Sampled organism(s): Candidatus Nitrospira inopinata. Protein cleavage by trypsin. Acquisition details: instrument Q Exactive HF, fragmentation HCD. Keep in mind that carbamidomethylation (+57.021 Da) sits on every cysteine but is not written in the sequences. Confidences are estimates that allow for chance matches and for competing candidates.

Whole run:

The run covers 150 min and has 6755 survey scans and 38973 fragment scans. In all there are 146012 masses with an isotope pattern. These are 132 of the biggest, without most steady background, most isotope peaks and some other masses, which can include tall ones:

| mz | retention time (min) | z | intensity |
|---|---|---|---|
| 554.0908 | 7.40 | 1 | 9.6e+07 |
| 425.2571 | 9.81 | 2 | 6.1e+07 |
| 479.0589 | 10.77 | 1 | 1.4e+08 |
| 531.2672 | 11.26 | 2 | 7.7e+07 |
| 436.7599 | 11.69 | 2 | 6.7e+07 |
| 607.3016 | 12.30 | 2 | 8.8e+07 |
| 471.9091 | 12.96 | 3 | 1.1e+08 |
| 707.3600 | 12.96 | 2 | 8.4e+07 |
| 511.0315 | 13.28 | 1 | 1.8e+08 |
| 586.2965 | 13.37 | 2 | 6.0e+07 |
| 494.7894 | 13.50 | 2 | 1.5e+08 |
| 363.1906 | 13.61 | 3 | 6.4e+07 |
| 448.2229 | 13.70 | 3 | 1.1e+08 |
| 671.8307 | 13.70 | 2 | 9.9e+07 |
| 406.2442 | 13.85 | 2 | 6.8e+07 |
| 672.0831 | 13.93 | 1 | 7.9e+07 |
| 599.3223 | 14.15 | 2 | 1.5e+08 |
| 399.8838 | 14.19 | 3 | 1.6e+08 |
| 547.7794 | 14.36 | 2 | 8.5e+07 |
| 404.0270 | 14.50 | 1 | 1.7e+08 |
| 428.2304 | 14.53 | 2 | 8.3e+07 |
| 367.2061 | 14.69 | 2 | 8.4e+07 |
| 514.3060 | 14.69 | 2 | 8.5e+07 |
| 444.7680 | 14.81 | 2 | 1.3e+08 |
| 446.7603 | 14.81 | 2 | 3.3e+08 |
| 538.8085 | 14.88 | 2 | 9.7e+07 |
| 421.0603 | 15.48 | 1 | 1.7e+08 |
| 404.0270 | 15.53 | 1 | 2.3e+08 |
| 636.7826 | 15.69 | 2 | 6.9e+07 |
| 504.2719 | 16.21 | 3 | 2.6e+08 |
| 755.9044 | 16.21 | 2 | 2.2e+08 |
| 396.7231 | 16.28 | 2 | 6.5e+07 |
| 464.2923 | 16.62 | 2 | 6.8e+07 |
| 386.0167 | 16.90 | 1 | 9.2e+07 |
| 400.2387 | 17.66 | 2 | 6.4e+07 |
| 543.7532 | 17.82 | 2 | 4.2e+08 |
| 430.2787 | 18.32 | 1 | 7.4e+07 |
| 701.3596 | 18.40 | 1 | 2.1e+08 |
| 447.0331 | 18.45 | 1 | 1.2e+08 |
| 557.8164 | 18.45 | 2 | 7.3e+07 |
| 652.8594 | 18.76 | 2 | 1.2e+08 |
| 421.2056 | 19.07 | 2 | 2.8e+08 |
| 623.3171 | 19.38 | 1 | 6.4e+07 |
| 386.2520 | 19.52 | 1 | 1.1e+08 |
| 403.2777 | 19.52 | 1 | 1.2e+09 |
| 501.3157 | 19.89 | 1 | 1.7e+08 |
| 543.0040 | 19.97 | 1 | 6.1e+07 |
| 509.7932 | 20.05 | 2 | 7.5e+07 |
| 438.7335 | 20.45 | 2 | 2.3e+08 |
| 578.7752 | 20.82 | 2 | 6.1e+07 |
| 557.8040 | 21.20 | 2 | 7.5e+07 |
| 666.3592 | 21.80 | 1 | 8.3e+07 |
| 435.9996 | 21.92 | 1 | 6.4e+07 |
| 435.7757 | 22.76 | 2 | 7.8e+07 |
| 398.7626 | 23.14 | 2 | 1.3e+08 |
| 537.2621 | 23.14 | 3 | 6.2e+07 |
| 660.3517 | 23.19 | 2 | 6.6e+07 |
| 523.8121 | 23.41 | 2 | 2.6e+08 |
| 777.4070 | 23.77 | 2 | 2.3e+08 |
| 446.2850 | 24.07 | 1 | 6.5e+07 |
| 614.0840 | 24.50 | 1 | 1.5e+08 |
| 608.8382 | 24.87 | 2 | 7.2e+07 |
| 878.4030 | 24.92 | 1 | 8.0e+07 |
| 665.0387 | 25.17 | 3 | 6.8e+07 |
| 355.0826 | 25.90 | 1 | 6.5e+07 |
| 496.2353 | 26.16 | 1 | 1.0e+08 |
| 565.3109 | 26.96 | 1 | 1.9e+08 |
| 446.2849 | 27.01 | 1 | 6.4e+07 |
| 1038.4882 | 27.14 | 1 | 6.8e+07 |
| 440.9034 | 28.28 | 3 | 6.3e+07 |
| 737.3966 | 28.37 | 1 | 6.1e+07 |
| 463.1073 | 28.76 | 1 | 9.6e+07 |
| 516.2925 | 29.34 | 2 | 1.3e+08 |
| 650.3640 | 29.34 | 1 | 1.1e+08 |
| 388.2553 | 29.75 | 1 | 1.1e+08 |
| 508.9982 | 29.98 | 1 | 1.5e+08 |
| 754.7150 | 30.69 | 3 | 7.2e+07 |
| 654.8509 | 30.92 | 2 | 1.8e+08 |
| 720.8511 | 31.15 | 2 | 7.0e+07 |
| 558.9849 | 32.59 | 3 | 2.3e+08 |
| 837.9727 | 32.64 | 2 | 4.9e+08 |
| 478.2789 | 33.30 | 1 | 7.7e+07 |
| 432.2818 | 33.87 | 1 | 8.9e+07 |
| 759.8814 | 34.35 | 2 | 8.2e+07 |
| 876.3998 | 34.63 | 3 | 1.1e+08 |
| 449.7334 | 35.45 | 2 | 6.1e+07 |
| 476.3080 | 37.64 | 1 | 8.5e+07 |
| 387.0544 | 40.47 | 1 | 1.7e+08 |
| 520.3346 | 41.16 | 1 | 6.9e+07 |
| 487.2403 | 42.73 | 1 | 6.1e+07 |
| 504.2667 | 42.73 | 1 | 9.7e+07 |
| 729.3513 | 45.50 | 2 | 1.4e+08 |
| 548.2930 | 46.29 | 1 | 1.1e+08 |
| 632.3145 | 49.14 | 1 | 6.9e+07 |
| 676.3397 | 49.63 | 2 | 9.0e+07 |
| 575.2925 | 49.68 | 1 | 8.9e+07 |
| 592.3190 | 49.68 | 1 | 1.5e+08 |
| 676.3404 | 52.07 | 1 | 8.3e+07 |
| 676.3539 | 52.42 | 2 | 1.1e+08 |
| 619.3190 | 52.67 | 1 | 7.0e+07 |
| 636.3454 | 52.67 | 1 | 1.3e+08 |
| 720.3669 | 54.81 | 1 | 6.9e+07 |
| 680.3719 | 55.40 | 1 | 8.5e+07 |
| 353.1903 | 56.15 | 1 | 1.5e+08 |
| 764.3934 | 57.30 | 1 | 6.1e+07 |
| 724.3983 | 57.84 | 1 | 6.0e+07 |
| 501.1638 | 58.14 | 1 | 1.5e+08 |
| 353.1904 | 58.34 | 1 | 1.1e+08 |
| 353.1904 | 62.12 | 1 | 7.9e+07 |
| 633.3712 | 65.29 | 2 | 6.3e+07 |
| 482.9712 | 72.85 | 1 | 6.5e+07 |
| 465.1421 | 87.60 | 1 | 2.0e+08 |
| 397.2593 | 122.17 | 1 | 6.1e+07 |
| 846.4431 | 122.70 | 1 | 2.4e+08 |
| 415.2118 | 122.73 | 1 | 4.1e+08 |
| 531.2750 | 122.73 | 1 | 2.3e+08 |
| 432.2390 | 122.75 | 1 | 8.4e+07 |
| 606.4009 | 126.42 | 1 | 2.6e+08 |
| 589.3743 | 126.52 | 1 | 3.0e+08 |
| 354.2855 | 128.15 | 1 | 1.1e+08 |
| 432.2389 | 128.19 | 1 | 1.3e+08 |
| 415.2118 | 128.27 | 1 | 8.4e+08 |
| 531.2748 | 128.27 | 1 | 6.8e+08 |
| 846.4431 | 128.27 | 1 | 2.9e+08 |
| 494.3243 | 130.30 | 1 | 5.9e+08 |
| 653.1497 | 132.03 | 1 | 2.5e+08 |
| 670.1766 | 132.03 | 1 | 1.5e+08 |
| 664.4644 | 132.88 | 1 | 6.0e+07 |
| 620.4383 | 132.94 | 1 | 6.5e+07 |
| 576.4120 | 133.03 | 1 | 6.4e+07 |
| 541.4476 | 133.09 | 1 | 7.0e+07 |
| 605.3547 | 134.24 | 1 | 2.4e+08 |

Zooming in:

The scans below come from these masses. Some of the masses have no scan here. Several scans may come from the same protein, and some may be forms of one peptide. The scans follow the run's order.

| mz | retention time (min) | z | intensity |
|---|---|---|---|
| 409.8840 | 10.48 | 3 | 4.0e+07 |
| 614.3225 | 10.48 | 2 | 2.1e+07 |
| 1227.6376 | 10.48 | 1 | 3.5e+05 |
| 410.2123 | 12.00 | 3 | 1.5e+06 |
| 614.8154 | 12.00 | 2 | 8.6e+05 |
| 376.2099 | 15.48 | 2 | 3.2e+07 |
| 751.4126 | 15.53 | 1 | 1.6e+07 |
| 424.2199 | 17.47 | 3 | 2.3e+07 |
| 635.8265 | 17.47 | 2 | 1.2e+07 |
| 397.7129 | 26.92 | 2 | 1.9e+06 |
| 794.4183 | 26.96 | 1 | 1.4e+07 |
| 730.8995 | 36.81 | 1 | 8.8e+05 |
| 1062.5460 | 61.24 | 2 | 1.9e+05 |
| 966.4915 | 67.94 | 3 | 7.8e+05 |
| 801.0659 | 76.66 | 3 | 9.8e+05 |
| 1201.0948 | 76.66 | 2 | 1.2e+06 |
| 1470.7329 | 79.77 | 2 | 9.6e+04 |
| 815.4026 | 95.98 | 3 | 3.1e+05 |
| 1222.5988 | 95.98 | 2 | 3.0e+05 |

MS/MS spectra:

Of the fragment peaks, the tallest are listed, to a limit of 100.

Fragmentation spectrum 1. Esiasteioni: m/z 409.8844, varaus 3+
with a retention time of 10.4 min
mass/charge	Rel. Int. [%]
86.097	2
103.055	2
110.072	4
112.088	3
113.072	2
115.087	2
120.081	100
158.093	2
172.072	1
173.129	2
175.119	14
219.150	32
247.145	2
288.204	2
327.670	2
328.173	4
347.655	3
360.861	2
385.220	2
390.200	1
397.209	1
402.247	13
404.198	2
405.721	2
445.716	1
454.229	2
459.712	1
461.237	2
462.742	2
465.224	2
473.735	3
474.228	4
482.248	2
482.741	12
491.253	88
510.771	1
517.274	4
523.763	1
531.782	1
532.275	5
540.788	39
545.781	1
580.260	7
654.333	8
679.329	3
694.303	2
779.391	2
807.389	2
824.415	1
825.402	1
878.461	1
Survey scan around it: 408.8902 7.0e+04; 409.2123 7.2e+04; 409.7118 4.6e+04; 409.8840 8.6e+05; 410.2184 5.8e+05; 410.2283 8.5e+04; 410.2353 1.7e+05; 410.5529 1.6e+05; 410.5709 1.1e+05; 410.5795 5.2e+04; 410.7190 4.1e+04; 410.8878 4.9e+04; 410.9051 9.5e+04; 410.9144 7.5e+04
Explained peaks: 175.12 (y1 +R) | 288.20 (y2 +L) | 402.25 (y3 +N) | 517.27 (y4 +D) | 654.33 (y5 +H) | 327.67 (y5^2) | 405.72 (y6^2 +R) | 462.74 (y7^2 +N) | 491.25 (y8^2 +G) | 540.79 (y9^2 +V) | 360.86 (y9^3) | 247.15 (b2 +FV) | 158.09 (y1-NH3) | 385.22 (y3-NH3) | 397.21 (y6-NH3^2) | 454.23 (y7-NH3^2) | 482.25 (y8-H2O^2) | 482.74 (y8-NH3^2) | 531.78 (y9-H2O^2) | 532.28 (y9-NH3^2) | 219.15 (a2) | 172.07 (int(GN)) | 328.17 (int(GNR)) | 86.10 (L/I immonium) | 110.07 (H immonium) | 112.09 (R-NH3 immonium) | 120.08 (F immonium)
Leading candidate: FVGNRHDNLR
ID confidence: very strong
Runners-up: none close
Source protein: Putative Vitamin B12 transporter BtuB (NITINOP_2550, A0A0S4L0I7, Candidatus Nitrospira)

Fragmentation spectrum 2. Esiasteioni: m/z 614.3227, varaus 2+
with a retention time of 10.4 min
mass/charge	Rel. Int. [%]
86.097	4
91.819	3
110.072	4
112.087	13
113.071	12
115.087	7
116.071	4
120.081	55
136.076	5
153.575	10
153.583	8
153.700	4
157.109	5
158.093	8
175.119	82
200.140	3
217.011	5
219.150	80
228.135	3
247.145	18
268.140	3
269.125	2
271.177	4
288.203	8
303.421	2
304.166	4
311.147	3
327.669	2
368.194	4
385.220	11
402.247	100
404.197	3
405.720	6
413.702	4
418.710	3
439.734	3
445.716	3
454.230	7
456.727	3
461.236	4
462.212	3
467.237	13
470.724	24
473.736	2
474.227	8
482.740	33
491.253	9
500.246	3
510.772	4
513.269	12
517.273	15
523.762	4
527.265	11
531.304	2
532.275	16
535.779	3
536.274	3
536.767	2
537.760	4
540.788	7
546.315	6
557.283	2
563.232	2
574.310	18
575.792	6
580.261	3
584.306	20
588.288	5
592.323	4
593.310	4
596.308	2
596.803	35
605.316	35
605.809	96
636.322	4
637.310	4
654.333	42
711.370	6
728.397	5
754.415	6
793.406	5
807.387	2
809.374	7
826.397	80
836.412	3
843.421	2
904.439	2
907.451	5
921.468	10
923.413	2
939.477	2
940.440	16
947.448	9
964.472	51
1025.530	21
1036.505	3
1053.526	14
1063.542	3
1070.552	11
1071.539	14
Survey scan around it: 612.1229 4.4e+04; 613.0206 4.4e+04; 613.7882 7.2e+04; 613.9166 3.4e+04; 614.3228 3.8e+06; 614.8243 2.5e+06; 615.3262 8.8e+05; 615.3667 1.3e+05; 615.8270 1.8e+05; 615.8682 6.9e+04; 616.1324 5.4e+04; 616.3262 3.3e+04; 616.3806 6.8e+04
Same neutral mass as scan 1, at another charge and at about the same time. Recurring here: that scan's y2, y3, y4, y5, y5^2, y6^2, y8^2 and y9^2.
Explained peaks: 175.12 (y1 +R) | 288.20 (y2 +L) | 402.25 (y3 +N) | 517.27 (y4 +D) | 654.33 (y5 +H) | 327.67 (y5^2) | 405.72 (y6^2 +R) | 491.25 (y8^2 +GN) | 540.79 (y9^2 +V) | 247.15 (b2 +FV) | 304.17 (b3 +G) | 574.31 (b5 +NR) | 711.37 (b6 +H) | 826.40 (b7 +D) | 413.70 (b7^2) | 940.44 (b8 +N) | 470.72 (b8^2) | 1053.53 (b9 +L) | 527.27 (b9^2) | 157.11 (y1-H2O) | 158.09 (y1-NH3) | 271.18 (y2-NH3) | 385.22 (y3-NH3) | 500.25 (y4-NH3) | 636.32 (y5-H2O) | 637.31 (y5-NH3) | 793.41 (y6-NH3) | 907.45 (y7-NH3) | 454.23 (y7-NH3^2) | 964.47 (y8-NH3) | 482.74 (y8-NH3^2) | 1063.54 (y9-NH3) | 532.28 (y9-NH3^2) | 557.28 (b5-NH3) | 809.37 (b7-NH3) | 923.41 (b8-NH3) | 462.21 (b8-NH3^2) | 1036.51 (b9-NH3) | 219.15 (a2) | 546.32 (a5) | 1025.53 (a9) | 605.32 (p-H2O^2) | 605.81 (p-NH3^2) | 200.14 (int(NL-CO)) | 228.14 (int(NL)) | 86.10 (L/I immonium) | 110.07 (H immonium) | 112.09 (R-NH3 immonium) | 120.08 (F immonium)
Leading candidate: FVGNRHDNLR
ID confidence: very strong
Runners-up: none close
Source protein: Putative Vitamin B12 transporter BtuB (NITINOP_2550, A0A0S4L0I7, Candidatus Nitrospira)

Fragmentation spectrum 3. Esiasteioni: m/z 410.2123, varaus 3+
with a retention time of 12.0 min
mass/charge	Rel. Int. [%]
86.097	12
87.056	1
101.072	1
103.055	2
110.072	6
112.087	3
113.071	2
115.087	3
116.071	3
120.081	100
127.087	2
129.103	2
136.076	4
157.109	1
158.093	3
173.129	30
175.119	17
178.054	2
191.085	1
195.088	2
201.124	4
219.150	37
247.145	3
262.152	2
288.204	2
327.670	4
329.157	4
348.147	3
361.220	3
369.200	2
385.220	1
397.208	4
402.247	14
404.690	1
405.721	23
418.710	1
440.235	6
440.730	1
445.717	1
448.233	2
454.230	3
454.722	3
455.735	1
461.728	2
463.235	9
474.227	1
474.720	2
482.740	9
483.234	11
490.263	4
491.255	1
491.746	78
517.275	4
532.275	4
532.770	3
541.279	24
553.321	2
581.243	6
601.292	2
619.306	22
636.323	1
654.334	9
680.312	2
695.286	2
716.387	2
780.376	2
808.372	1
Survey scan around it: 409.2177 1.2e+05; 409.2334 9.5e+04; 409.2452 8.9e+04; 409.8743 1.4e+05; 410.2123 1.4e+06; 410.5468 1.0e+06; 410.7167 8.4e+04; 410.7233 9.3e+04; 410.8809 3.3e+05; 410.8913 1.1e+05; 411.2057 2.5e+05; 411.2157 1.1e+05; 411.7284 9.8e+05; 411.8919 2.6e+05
Relative to scan 1, this peptide measures about 0.98 Da heavier. The peaks in common include that scan's b2, y1, y2, y3, y4, y5, y5^2 and y6^2. Moved by the same mass, divided by the ion's charge: scan 1's y7^2 to 463.24, y8^2 to 491.75, y9^2 to 541.28.
Explained peaks: 175.12 (y1 +R) | 288.20 (y2 +L) | 402.25 (y3 +N) | 517.28 (y4 +D) | 654.33 (y5 +H) | 327.67 (y5^2) | 405.72 (y6^2 +R) | 463.24 (y7^2 +N[+0.9840]) | 491.75 (y8^2 +G) | 541.28 (y9^2 +V) | 247.15 (b2 +FV) | 157.11 (y1-H2O) | 158.09 (y1-NH3) | 385.22 (y3-NH3) | 636.32 (y5-H2O) | 397.21 (y6-NH3^2) | 454.23 (y7-H2O^2) | 454.72 (y7-NH3^2) | 482.74 (y8-H2O^2) | 483.23 (y8-NH3^2) | 532.28 (y9-H2O^2) | 532.77 (y9-NH3^2) | 219.15 (a2) | 329.16 (int(GN[+0.9840]R)) | 86.10 (L/I immonium) | 87.06 (N immonium) | 110.07 (H immonium) | 112.09 (R-NH3 immonium) | 120.08 (F immonium)
Leading candidate: FVGN[+0.9840]RHDNLR
ID confidence: very strong
Runners-up: none close
Source protein: Putative Vitamin B12 transporter BtuB (NITINOP_2550, A0A0S4L0I7, Candidatus Nitrospira)

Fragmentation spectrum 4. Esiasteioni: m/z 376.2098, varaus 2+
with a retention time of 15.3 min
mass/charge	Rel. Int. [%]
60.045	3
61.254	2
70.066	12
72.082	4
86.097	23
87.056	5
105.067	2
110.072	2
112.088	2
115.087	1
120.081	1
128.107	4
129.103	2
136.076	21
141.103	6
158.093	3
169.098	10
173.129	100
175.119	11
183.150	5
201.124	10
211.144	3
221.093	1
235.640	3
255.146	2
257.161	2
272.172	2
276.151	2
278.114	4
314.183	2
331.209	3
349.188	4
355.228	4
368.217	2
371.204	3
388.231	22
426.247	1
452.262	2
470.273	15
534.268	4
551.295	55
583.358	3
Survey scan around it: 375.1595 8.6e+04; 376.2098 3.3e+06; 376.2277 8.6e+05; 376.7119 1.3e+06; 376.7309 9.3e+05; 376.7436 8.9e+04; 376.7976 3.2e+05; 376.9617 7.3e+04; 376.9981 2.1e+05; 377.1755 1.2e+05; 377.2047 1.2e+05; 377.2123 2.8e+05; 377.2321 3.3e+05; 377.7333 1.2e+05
Explained peaks: 175.12 (y1 +R) | 331.21 (y3 +GV) | 388.23 (y4 +G) | 551.30 (y5 +Y) | 276.15 (y5^2) | 201.12 (b2 +SI) | 158.09 (y1-NH3) | 257.16 (y2-NH3) | 314.18 (y3-NH3) | 371.20 (y4-NH3) | 534.27 (y5-NH3) | 60.05 (a1) | 173.13 (a2) | 221.09 (int(YG)) | 278.11 (int(YGG)) | 72.08 (V immonium) | 86.10 (L/I immonium) | 112.09 (R-NH3 immonium) | 136.08 (Y immonium)
Leading candidate: SIYGGVR
ID confidence: strong
Runners-up: none close
Source protein: Putative Vitamin B12 transporter BtuB (NITINOP_2550, A0A0S4L0I7, Candidatus Nitrospira)

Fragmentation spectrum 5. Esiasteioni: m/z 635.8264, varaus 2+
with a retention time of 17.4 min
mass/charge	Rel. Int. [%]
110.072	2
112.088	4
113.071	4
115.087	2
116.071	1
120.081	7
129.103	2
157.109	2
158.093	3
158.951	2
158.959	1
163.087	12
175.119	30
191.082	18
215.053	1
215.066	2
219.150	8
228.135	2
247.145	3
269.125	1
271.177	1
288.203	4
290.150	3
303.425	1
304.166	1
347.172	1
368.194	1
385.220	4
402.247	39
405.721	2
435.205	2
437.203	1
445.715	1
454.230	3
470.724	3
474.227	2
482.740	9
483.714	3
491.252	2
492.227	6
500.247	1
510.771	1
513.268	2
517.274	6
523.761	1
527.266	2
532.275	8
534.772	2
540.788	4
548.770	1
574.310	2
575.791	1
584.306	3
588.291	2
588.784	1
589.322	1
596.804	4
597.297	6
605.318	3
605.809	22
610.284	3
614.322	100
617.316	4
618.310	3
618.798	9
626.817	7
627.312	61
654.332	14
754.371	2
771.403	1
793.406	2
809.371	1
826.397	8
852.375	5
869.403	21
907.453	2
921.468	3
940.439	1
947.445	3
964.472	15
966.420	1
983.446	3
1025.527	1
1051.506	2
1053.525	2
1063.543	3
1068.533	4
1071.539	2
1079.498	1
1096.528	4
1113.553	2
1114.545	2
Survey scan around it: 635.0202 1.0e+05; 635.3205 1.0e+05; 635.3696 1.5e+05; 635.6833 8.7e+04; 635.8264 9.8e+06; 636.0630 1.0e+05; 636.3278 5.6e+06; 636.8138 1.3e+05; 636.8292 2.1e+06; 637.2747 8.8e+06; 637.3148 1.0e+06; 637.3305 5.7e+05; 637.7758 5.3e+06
Relative to scan 1, the neutral mass is about 43.01 Da heavier. Recurring here: that scan's y1, y2, y3, y4, y5, y6^2, y8^2 and y9^2. Moved by the same mass: scan 1's b2 to 290.15.
Explained peaks: 175.12 (y1 +R) | 288.20 (y2 +L) | 402.25 (y3 +N) | 517.27 (y4 +D) | 654.33 (y5 +H) | 405.72 (y6^2 +R) | 491.25 (y8^2 +GN) | 540.79 (y9^2 +V) | 191.08 (b1 +[+43.0058]-F) | 290.15 (b2 +V) | 347.17 (b3 +G) | 617.32 (b5 +NR) | 754.37 (b6 +H) | 869.40 (b7 +D) | 435.21 (b7^2) | 983.45 (b8 +N) | 492.23 (b8^2) | 1096.53 (b9 +L) | 548.77 (b9^2) | 157.11 (y1-H2O) | 158.09 (y1-NH3) | 271.18 (y2-NH3) | 385.22 (y3-NH3) | 500.25 (y4-NH3) | 793.41 (y6-NH3) | 907.45 (y7-NH3) | 454.23 (y7-NH3^2) | 964.47 (y8-NH3) | 482.74 (y8-NH3^2) | 1063.54 (y9-NH3) | 532.28 (y9-NH3^2) | 852.38 (b7-NH3) | 966.42 (b8-NH3) | 483.71 (b8-NH3^2) | 1079.50 (b9-NH3) | 163.09 (a1) | 589.32 (a5) | 1068.53 (a9) | 626.82 (p-H2O^2) | 627.31 (p-NH3^2) | 228.14 (int(NL)) | 110.07 (H immonium) | 112.09 (R-NH3 immonium) | 120.08 (F immonium)
Leading candidate: [+43.0058]-FVGNRHDNLR
ID confidence: strong
Runners-up: none close
Source protein: Putative Vitamin B12 transporter BtuB (NITINOP_2550, A0A0S4L0I7, Candidatus Nitrospira)

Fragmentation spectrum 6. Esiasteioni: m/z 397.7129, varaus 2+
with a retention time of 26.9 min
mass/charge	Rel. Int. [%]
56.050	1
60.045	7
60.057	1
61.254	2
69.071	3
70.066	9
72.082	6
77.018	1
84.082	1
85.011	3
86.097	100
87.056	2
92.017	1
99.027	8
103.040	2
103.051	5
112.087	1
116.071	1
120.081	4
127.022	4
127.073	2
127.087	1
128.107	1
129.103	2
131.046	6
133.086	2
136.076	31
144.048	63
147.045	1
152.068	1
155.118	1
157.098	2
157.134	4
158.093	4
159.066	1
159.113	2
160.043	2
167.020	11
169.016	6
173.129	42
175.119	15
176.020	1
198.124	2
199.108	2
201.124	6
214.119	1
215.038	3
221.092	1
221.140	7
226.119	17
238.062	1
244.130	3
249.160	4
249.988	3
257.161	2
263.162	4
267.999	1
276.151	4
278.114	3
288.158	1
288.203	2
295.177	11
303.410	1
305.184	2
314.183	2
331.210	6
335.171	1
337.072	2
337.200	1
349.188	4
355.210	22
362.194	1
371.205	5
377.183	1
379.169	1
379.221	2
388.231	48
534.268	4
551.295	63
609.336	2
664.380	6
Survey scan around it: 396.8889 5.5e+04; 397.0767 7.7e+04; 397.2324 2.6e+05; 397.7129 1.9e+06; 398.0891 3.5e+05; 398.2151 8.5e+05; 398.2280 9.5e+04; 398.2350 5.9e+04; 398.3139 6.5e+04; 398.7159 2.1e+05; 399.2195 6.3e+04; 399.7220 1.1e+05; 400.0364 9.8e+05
Compared with scan 4, this peptide measures about 43.01 Da heavier. Recurring here: that scan's y1, y3, y4, y5 and y5^2. Shifted by that mass: scan 4's b2 to 244.13.
Explained peaks: 175.12 (y1 +R) | 331.21 (y3 +GV) | 388.23 (y4 +G) | 551.30 (y5 +Y) | 276.15 (y5^2) | 664.38 (y6 +I) | 131.05 (b1 +[+43.0058]-S) | 244.13 (b2 +I) | 158.09 (y1-NH3) | 257.16 (y2-NH3) | 314.18 (y3-NH3) | 371.21 (y4-NH3) | 534.27 (y5-NH3) | 226.12 (b2-H2O) | 103.05 (a1) | 129.10 (int(GV-CO)) | 157.10 (int(GV)) | 214.12 (int(GGV)) | 221.09 (int(YG)) | 278.11 (int(YGG)) | 377.18 (int(YGGV)) | 60.05 (S immonium) | 72.08 (V immonium) | 86.10 (L/I immonium) | 112.09 (R-NH3 immonium) | 136.08 (Y immonium)
Leading candidate: [+43.0058]-SIYGGVR
ID confidence: strong
Runners-up: none close
Source protein: Putative Vitamin B12 transporter BtuB (NITINOP_2550, A0A0S4L0I7, Candidatus Nitrospira)

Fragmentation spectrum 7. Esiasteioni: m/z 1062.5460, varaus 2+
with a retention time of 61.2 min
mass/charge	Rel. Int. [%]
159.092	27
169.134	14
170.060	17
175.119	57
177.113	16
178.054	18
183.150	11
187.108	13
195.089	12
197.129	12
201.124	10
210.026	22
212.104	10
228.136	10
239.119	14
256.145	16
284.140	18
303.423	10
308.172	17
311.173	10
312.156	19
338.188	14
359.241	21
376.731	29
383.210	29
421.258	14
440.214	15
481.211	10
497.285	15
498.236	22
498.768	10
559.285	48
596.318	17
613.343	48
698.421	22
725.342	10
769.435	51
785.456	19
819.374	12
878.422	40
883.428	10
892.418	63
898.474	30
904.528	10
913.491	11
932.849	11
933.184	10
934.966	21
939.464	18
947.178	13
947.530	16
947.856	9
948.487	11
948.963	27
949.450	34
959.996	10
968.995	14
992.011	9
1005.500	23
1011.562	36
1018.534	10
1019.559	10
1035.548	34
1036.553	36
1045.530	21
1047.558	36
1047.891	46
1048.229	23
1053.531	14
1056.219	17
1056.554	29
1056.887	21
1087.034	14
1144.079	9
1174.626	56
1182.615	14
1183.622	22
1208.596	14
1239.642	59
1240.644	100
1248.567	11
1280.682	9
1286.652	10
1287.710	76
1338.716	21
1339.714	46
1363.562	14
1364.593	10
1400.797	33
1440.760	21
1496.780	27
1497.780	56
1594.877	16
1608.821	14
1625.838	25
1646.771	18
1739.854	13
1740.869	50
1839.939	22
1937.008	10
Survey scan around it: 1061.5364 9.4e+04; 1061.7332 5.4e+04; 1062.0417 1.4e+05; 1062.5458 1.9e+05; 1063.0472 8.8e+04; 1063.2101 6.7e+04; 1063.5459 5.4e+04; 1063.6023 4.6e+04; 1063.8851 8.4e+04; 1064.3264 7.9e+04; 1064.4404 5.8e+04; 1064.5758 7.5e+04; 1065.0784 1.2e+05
Explained peaks: 175.12 (y1 +R) | 359.24 (y3 +AL) | 698.42 (y6 +PIE) | 785.46 (y7 +S) | 1035.55 (y9 +SY) | 1182.62 (y10 +F) | 1239.64 (y11 +G) | 1338.72 (y12 +V) | 1496.78 (y14 +GT) | 1739.85 (y16 +DQ) | 284.14 (b2 +WP) | 383.21 (b3 +V) | 498.24 (b4 +D) | 883.43 (b8) | 1018.53 (y9-NH3) | 256.15 (a2) | 159.09 (W immonium) | 1036.55 (y9 iso1) | 1183.62 (y10 iso1) | 1240.64 (y11 iso1) | 1339.71 (y12 iso1) | 1497.78 (y14 iso1) | 1740.87 (y16 iso1)
Leading candidate: WPVDQGTVGFSYSPIEALR isolated at M+2
ID confidence: very strong
Runners-up: none close
Source protein: Putative Vitamin B12 transporter BtuB (NITINOP_2550, A0A0S4L0I7, Candidatus Nitrospira)

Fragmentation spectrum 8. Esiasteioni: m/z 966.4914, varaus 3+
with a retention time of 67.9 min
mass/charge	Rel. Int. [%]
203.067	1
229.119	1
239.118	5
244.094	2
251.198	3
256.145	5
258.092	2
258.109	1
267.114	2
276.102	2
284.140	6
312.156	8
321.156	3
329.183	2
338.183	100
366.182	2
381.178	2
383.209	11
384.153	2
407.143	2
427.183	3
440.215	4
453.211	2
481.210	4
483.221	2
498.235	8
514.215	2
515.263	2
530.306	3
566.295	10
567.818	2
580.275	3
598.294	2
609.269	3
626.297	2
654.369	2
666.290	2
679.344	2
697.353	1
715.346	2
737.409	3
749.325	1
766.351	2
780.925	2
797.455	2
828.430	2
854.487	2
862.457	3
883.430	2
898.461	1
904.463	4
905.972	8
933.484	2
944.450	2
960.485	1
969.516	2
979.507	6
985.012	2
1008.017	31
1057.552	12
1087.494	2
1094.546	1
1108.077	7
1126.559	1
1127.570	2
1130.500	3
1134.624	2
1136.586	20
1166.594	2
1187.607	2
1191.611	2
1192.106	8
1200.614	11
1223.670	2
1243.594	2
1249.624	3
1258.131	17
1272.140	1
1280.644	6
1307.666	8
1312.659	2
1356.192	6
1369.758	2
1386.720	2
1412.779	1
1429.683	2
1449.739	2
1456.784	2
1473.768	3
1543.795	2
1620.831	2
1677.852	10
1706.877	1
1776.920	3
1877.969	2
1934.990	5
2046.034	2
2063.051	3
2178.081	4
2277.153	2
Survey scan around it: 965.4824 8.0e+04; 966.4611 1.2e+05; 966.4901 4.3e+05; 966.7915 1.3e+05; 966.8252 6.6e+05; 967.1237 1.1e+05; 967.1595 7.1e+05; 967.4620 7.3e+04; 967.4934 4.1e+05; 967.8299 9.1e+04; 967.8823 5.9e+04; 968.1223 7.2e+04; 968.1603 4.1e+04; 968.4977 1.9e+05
Explained peaks: 338.18 (y2 +YR) | 453.21 (y3 +D) | 566.30 (y4 +I) | 1134.62 (y9) | 567.82 (y9^2) | 737.41 (y12^2 +PIE) | 780.93 (y13^2 +S) | 862.46 (y14^2 +Y) | 905.97 (y15^2 +S) | 979.51 (y16^2 +F) | 1008.02 (y17^2 +G) | 1057.55 (y18^2 +V) | 1108.08 (y19^2 +T) | 1136.59 (y20^2 +G) | 1200.61 (y21^2 +Q) | 1258.13 (y22^2 +D) | 1307.67 (y23^2 +V) | 1356.19 (y24^2 +P) | 904.46 (y24^3) | 284.14 (b2 +WP) | 383.21 (b3 +V) | 498.24 (b4 +D) | 626.30 (b5 +Q) | 883.43 (b8 +GTV) | 1166.59 (b21^2) | 1280.64 (b23^2 +ID) | 321.16 (y2-NH3) | 933.48 (y7-NH3) | 1456.78 (y12-NH3) | 1706.88 (y14-NH3) | 1191.61 (y21-H2O^2) | 1192.11 (y21-NH3^2) | 1249.62 (y22-NH3^2) | 609.27 (b5-NH3) | 666.29 (b6-NH3) | 766.35 (b7-H2O) | 1272.14 (b23-NH3^2) | 256.15 (a2) | 960.49 (p-H2O^3) | 229.12 (int(LD)) | 244.09 (int(DQ)) | 312.16 (int(PVD)) | 440.22 (int(PVDQ))
Leading candidate: WPVDQGTVGFSYSPIEALRLDIDYR
ID confidence: very strong
Runners-up: none close
Source protein: Putative Vitamin B12 transporter BtuB (NITINOP_2550, A0A0S4L0I7, Candidatus Nitrospira)

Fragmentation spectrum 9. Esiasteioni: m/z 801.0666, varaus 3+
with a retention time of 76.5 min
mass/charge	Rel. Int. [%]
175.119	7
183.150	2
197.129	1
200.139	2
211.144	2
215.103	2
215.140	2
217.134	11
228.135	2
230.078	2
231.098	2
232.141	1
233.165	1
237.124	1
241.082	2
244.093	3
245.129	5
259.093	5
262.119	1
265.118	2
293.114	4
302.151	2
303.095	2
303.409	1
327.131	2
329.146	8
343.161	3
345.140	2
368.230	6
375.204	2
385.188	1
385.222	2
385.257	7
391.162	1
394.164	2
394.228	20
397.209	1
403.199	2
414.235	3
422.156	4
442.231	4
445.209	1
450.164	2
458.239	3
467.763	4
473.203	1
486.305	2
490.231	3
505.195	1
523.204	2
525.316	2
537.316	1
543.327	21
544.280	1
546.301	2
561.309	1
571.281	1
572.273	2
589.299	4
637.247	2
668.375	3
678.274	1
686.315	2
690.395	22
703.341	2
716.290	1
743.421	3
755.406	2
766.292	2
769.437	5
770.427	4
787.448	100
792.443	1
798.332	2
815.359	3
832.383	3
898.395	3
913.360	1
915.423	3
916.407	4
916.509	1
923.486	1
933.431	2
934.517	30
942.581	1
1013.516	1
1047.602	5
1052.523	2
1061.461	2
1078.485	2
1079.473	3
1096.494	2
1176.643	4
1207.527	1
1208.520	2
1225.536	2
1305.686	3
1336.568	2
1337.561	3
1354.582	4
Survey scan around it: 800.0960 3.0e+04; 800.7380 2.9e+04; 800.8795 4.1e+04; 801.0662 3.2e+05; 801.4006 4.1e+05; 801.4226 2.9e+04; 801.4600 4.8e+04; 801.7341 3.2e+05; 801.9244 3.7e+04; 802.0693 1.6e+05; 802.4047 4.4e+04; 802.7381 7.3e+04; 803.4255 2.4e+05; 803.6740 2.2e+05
Explained peaks: 175.12 (y1 +R) | 385.26 (y3 +PI) | 486.31 (y4 +T) | 543.33 (y5 +G) | 690.40 (y6 +F) | 787.45 (y7 +P) | 394.23 (y7^2) | 934.52 (y8 +F) | 467.76 (y8^2) | 1047.60 (y9 +I) | 1176.64 (y10 +E) | 1305.69 (y11 +E) | 215.10 (b2 +VD) | 329.15 (b3 +N) | 442.23 (b4 +L) | 589.30 (b5 +F) | 703.34 (b6 +N) | 832.38 (b7 +E) | 933.43 (b8 +T) | 1096.49 (b9 +Y) | 1225.54 (b10 +E) | 1354.58 (b11 +E) | 368.23 (y3-NH3) | 525.32 (y5-H2O) | 769.44 (y7-H2O) | 770.43 (y7-NH3) | 385.22 (y7-H2O^2) | 916.51 (y8-H2O) | 572.27 (b5-NH3) | 686.32 (b6-NH3) | 815.36 (b7-NH3) | 915.42 (b8-H2O) | 916.41 (b8-NH3) | 1078.49 (b9-H2O) | 1079.47 (b9-NH3) | 1207.53 (b10-H2O) | 1208.52 (b10-NH3) | 1336.57 (b11-H2O) | 1337.56 (b11-NH3) | 414.24 (a4) | 183.15 (int(PI-CO)) | 200.14 (int(NL-CO)) | 211.14 (int(PI)) | 217.13 (int(FP-CO)) | 228.14 (int(NL)) | 230.08 (int(DN)) | 231.10 (int(ET)) | 237.12 (int(TY-CO)) | 241.08 (int(EE-H2O)) | 244.09 (int(NE)) | 245.13 (int(FP)) | 259.09 (int(EE)) | 262.12 (int(FN)) | 265.12 (int(TY)) | 293.11 (int(YE)) | 302.15 (int(PFG)) | 327.13 (int(NET-H2O)) | 343.16 (int(DNL)) | 345.14 (int(NET)) | 375.20 (int(NLF)) | 391.16 (int(FNE)) | 394.16 (int(ETY)) | 403.20 (int(PFGT)) | 422.16 (int(YEE)) | 490.23 (int(DNLF)) | 523.20 (int(ETYE))
Leading candidate: VDNLFNETYEEIFPFGTPIR
ID confidence: very strong
Runners-up: none close
Source protein: Putative Vitamin B12 transporter BtuB (NITINOP_2550, A0A0S4L0I7, Candidatus Nitrospira)

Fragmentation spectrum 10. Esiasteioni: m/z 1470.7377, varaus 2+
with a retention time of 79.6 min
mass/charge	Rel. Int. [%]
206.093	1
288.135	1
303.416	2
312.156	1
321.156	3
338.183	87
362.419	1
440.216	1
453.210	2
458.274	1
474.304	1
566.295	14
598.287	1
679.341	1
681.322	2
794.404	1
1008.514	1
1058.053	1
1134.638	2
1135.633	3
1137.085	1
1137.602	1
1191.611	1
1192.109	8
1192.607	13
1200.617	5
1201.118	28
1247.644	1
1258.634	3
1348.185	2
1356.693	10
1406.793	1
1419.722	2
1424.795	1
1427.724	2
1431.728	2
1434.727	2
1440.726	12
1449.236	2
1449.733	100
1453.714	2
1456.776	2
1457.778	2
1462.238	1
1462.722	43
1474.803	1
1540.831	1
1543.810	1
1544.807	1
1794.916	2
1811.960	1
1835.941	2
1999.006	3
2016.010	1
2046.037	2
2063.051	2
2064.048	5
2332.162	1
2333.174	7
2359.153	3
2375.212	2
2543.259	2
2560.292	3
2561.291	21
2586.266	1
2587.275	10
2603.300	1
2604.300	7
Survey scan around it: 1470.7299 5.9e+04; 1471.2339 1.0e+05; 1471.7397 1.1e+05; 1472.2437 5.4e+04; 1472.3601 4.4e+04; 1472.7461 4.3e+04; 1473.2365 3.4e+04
Explained peaks: 338.18 (y2 +YR) | 453.21 (y3 +D) | 566.30 (y4 +I) | 681.32 (y5 +D) | 794.40 (y6 +L) | 1134.64 (y9 +ALR) | 1200.62 (y21^2) | 2603.30 (b23) | 321.16 (y2-NH3) | 1456.78 (y12-NH3) | 1543.81 (y13-NH3) | 1191.61 (y21-H2O^2) | 1192.11 (y21-NH3^2) | 2586.27 (b23-NH3) | 312.16 (int(PVD)) | 440.22 (int(PVDQ)) | 598.29 (int(PVDQGT)) | 1135.63 (y9 iso1) | 1192.61 (y21-NH3^2 iso1) | 1457.78 (y12-NH3 iso1) | 1544.81 (y13-NH3 iso1)
Leading candidate: [+43.0058]-WPVDQGTVGFSYSPIEALRLDIDYR
ID confidence: very weak
Runners-up: none close
Source protein: Putative Vitamin B12 transporter BtuB (NITINOP_2550, A0A0S4L0I7, Candidatus Nitrospira), if the peptide is right

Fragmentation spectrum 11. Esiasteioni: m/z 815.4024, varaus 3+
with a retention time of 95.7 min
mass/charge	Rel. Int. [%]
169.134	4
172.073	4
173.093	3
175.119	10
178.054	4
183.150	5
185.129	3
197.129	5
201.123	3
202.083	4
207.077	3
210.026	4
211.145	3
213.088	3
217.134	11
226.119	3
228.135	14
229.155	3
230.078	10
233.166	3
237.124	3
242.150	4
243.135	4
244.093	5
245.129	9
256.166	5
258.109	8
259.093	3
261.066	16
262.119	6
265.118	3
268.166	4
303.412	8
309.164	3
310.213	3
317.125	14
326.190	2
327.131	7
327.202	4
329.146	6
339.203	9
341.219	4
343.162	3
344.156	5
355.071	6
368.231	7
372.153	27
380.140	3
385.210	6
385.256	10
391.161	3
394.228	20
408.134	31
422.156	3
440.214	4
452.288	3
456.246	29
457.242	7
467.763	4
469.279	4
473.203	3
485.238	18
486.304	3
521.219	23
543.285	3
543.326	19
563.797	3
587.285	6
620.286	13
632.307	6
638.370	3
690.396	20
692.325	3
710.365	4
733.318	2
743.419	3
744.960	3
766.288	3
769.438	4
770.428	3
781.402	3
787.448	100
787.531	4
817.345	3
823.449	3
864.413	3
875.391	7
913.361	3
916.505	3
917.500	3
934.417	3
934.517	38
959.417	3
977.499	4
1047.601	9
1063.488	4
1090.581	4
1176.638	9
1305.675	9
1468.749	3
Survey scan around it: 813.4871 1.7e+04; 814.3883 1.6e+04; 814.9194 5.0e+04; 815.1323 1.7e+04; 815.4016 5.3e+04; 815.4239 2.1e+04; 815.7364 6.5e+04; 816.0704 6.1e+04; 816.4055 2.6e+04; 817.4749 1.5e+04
Relative to scan 9, the neutral mass is about 43.01 Da heavier. Recurring here: that scan's y6, y7, y7^2, y8, y8^2, y9, y10 and y11. Moved by the same mass: scan 9's b2 to 258.11, b3 to 372.15, b4 to 485.24, b5 to 632.31, b7 to 875.39.
Explained peaks: 175.12 (y1 +R) | 385.26 (y3 +PI) | 486.30 (y4 +T) | 543.33 (y5 +G) | 690.40 (y6 +F) | 787.45 (y7 +P) | 394.23 (y7^2) | 934.52 (y8 +F) | 467.76 (y8^2) | 1047.60 (y9 +I) | 1176.64 (y10 +E) | 1305.68 (y11 +E) | 1468.75 (y12 +Y) | 258.11 (b2 +[+43.0058]-VD) | 372.15 (b3 +N) | 485.24 (b4 +L) | 632.31 (b5 +F) | 875.39 (b7 +NE) | 368.23 (y3-NH3) | 469.28 (y4-NH3) | 769.44 (y7-H2O) | 770.43 (y7-NH3) | 916.51 (y8-H2O) | 959.42 (b8-NH3) | 344.16 (a3) | 457.24 (a4) | 183.15 (int(PI-CO)) | 202.08 (int(DN-CO)) | 211.15 (int(PI)) | 217.13 (int(FP-CO)) | 228.14 (int(NL)) | 230.08 (int(DN)) | 237.12 (int(TY-CO)) | 243.14 (int(EI)) | 244.09 (int(NE)) | 245.13 (int(FP)) | 259.09 (int(EE)) | 262.12 (int(FN)) | 265.12 (int(TY)) | 343.16 (int(DNL)) | 391.16 (int(FNE)) | 422.16 (int(YEE)) | 917.50 (y8-H2O iso1)
Leading candidate: [+43.0058]-VDNLFNETYEEIFPFGTPIR
ID confidence: strong
Runners-up: none close
Source protein: Putative Vitamin B12 transporter BtuB (NITINOP_2550, A0A0S4L0I7, Candidatus Nitrospira)

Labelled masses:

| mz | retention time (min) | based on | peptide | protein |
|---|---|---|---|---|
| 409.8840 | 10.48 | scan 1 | FVGNRHDNLR | Putative Vitamin B12 transporter BtuB (A0A0S4L0I7) |
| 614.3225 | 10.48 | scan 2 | FVGNRHDNLR | Putative Vitamin B12 transporter BtuB (A0A0S4L0I7) |
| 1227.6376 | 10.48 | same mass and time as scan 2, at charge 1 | FVGNRHDNLR | Putative Vitamin B12 transporter BtuB (A0A0S4L0I7) |
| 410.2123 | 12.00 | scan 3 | FVGN[+0.9840]RHDNLR | Putative Vitamin B12 transporter BtuB (A0A0S4L0I7) |
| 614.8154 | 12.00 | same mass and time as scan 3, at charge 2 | FVGN[+0.9840]RHDNLR | Putative Vitamin B12 transporter BtuB (A0A0S4L0I7) |
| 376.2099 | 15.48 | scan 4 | SIYGGVR | Putative Vitamin B12 transporter BtuB (A0A0S4L0I7) |
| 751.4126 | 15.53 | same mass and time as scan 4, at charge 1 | SIYGGVR | Putative Vitamin B12 transporter BtuB (A0A0S4L0I7) |
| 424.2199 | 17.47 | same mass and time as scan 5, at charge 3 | [+43.0058]-FVGNRHDNLR | Putative Vitamin B12 transporter BtuB (A0A0S4L0I7) |
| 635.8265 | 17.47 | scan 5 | [+43.0058]-FVGNRHDNLR | Putative Vitamin B12 transporter BtuB (A0A0S4L0I7) |
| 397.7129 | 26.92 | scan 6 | [+43.0058]-SIYGGVR | Putative Vitamin B12 transporter BtuB (A0A0S4L0I7) |
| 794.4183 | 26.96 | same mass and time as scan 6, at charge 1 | [+43.0058]-SIYGGVR | Putative Vitamin B12 transporter BtuB (A0A0S4L0I7) |
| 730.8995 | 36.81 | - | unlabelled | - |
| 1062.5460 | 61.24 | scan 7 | WPVDQGTVGFSYSPIEALR isolated at M+2 | Putative Vitamin B12 transporter BtuB (A0A0S4L0I7) |
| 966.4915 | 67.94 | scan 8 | WPVDQGTVGFSYSPIEALRLDIDYR | Putative Vitamin B12 transporter BtuB (A0A0S4L0I7) |
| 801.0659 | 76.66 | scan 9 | VDNLFNETYEEIFPFGTPIR | Putative Vitamin B12 transporter BtuB (A0A0S4L0I7) |
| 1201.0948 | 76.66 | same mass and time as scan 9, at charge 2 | VDNLFNETYEEIFPFGTPIR | Putative Vitamin B12 transporter BtuB (A0A0S4L0I7) |
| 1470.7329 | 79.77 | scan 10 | [+43.0058]-WPVDQGTVGFSYSPIEALRLDIDYR (only a guess) | Putative Vitamin B12 transporter BtuB (A0A0S4L0I7), if the peptide is right |
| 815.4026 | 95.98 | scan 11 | [+43.0058]-VDNLFNETYEEIFPFGTPIR | Putative Vitamin B12 transporter BtuB (A0A0S4L0I7) |
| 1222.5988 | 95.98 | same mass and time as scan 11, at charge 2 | [+43.0058]-VDNLFNETYEEIFPFGTPIR | Putative Vitamin B12 transporter BtuB (A0A0S4L0I7) |

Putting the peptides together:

- Scans 1, 2, 3, 4, 5, 6, 7, 8, 9 and 11: 5 peptides of Putative Vitamin B12 transporter BtuB (NITINOP_2550, A0A0S4L0I7, Candidatus Nitrospira). These scans cover residues 582-616 and 647-673 of its 680 residues. Scan 10 may belong here too.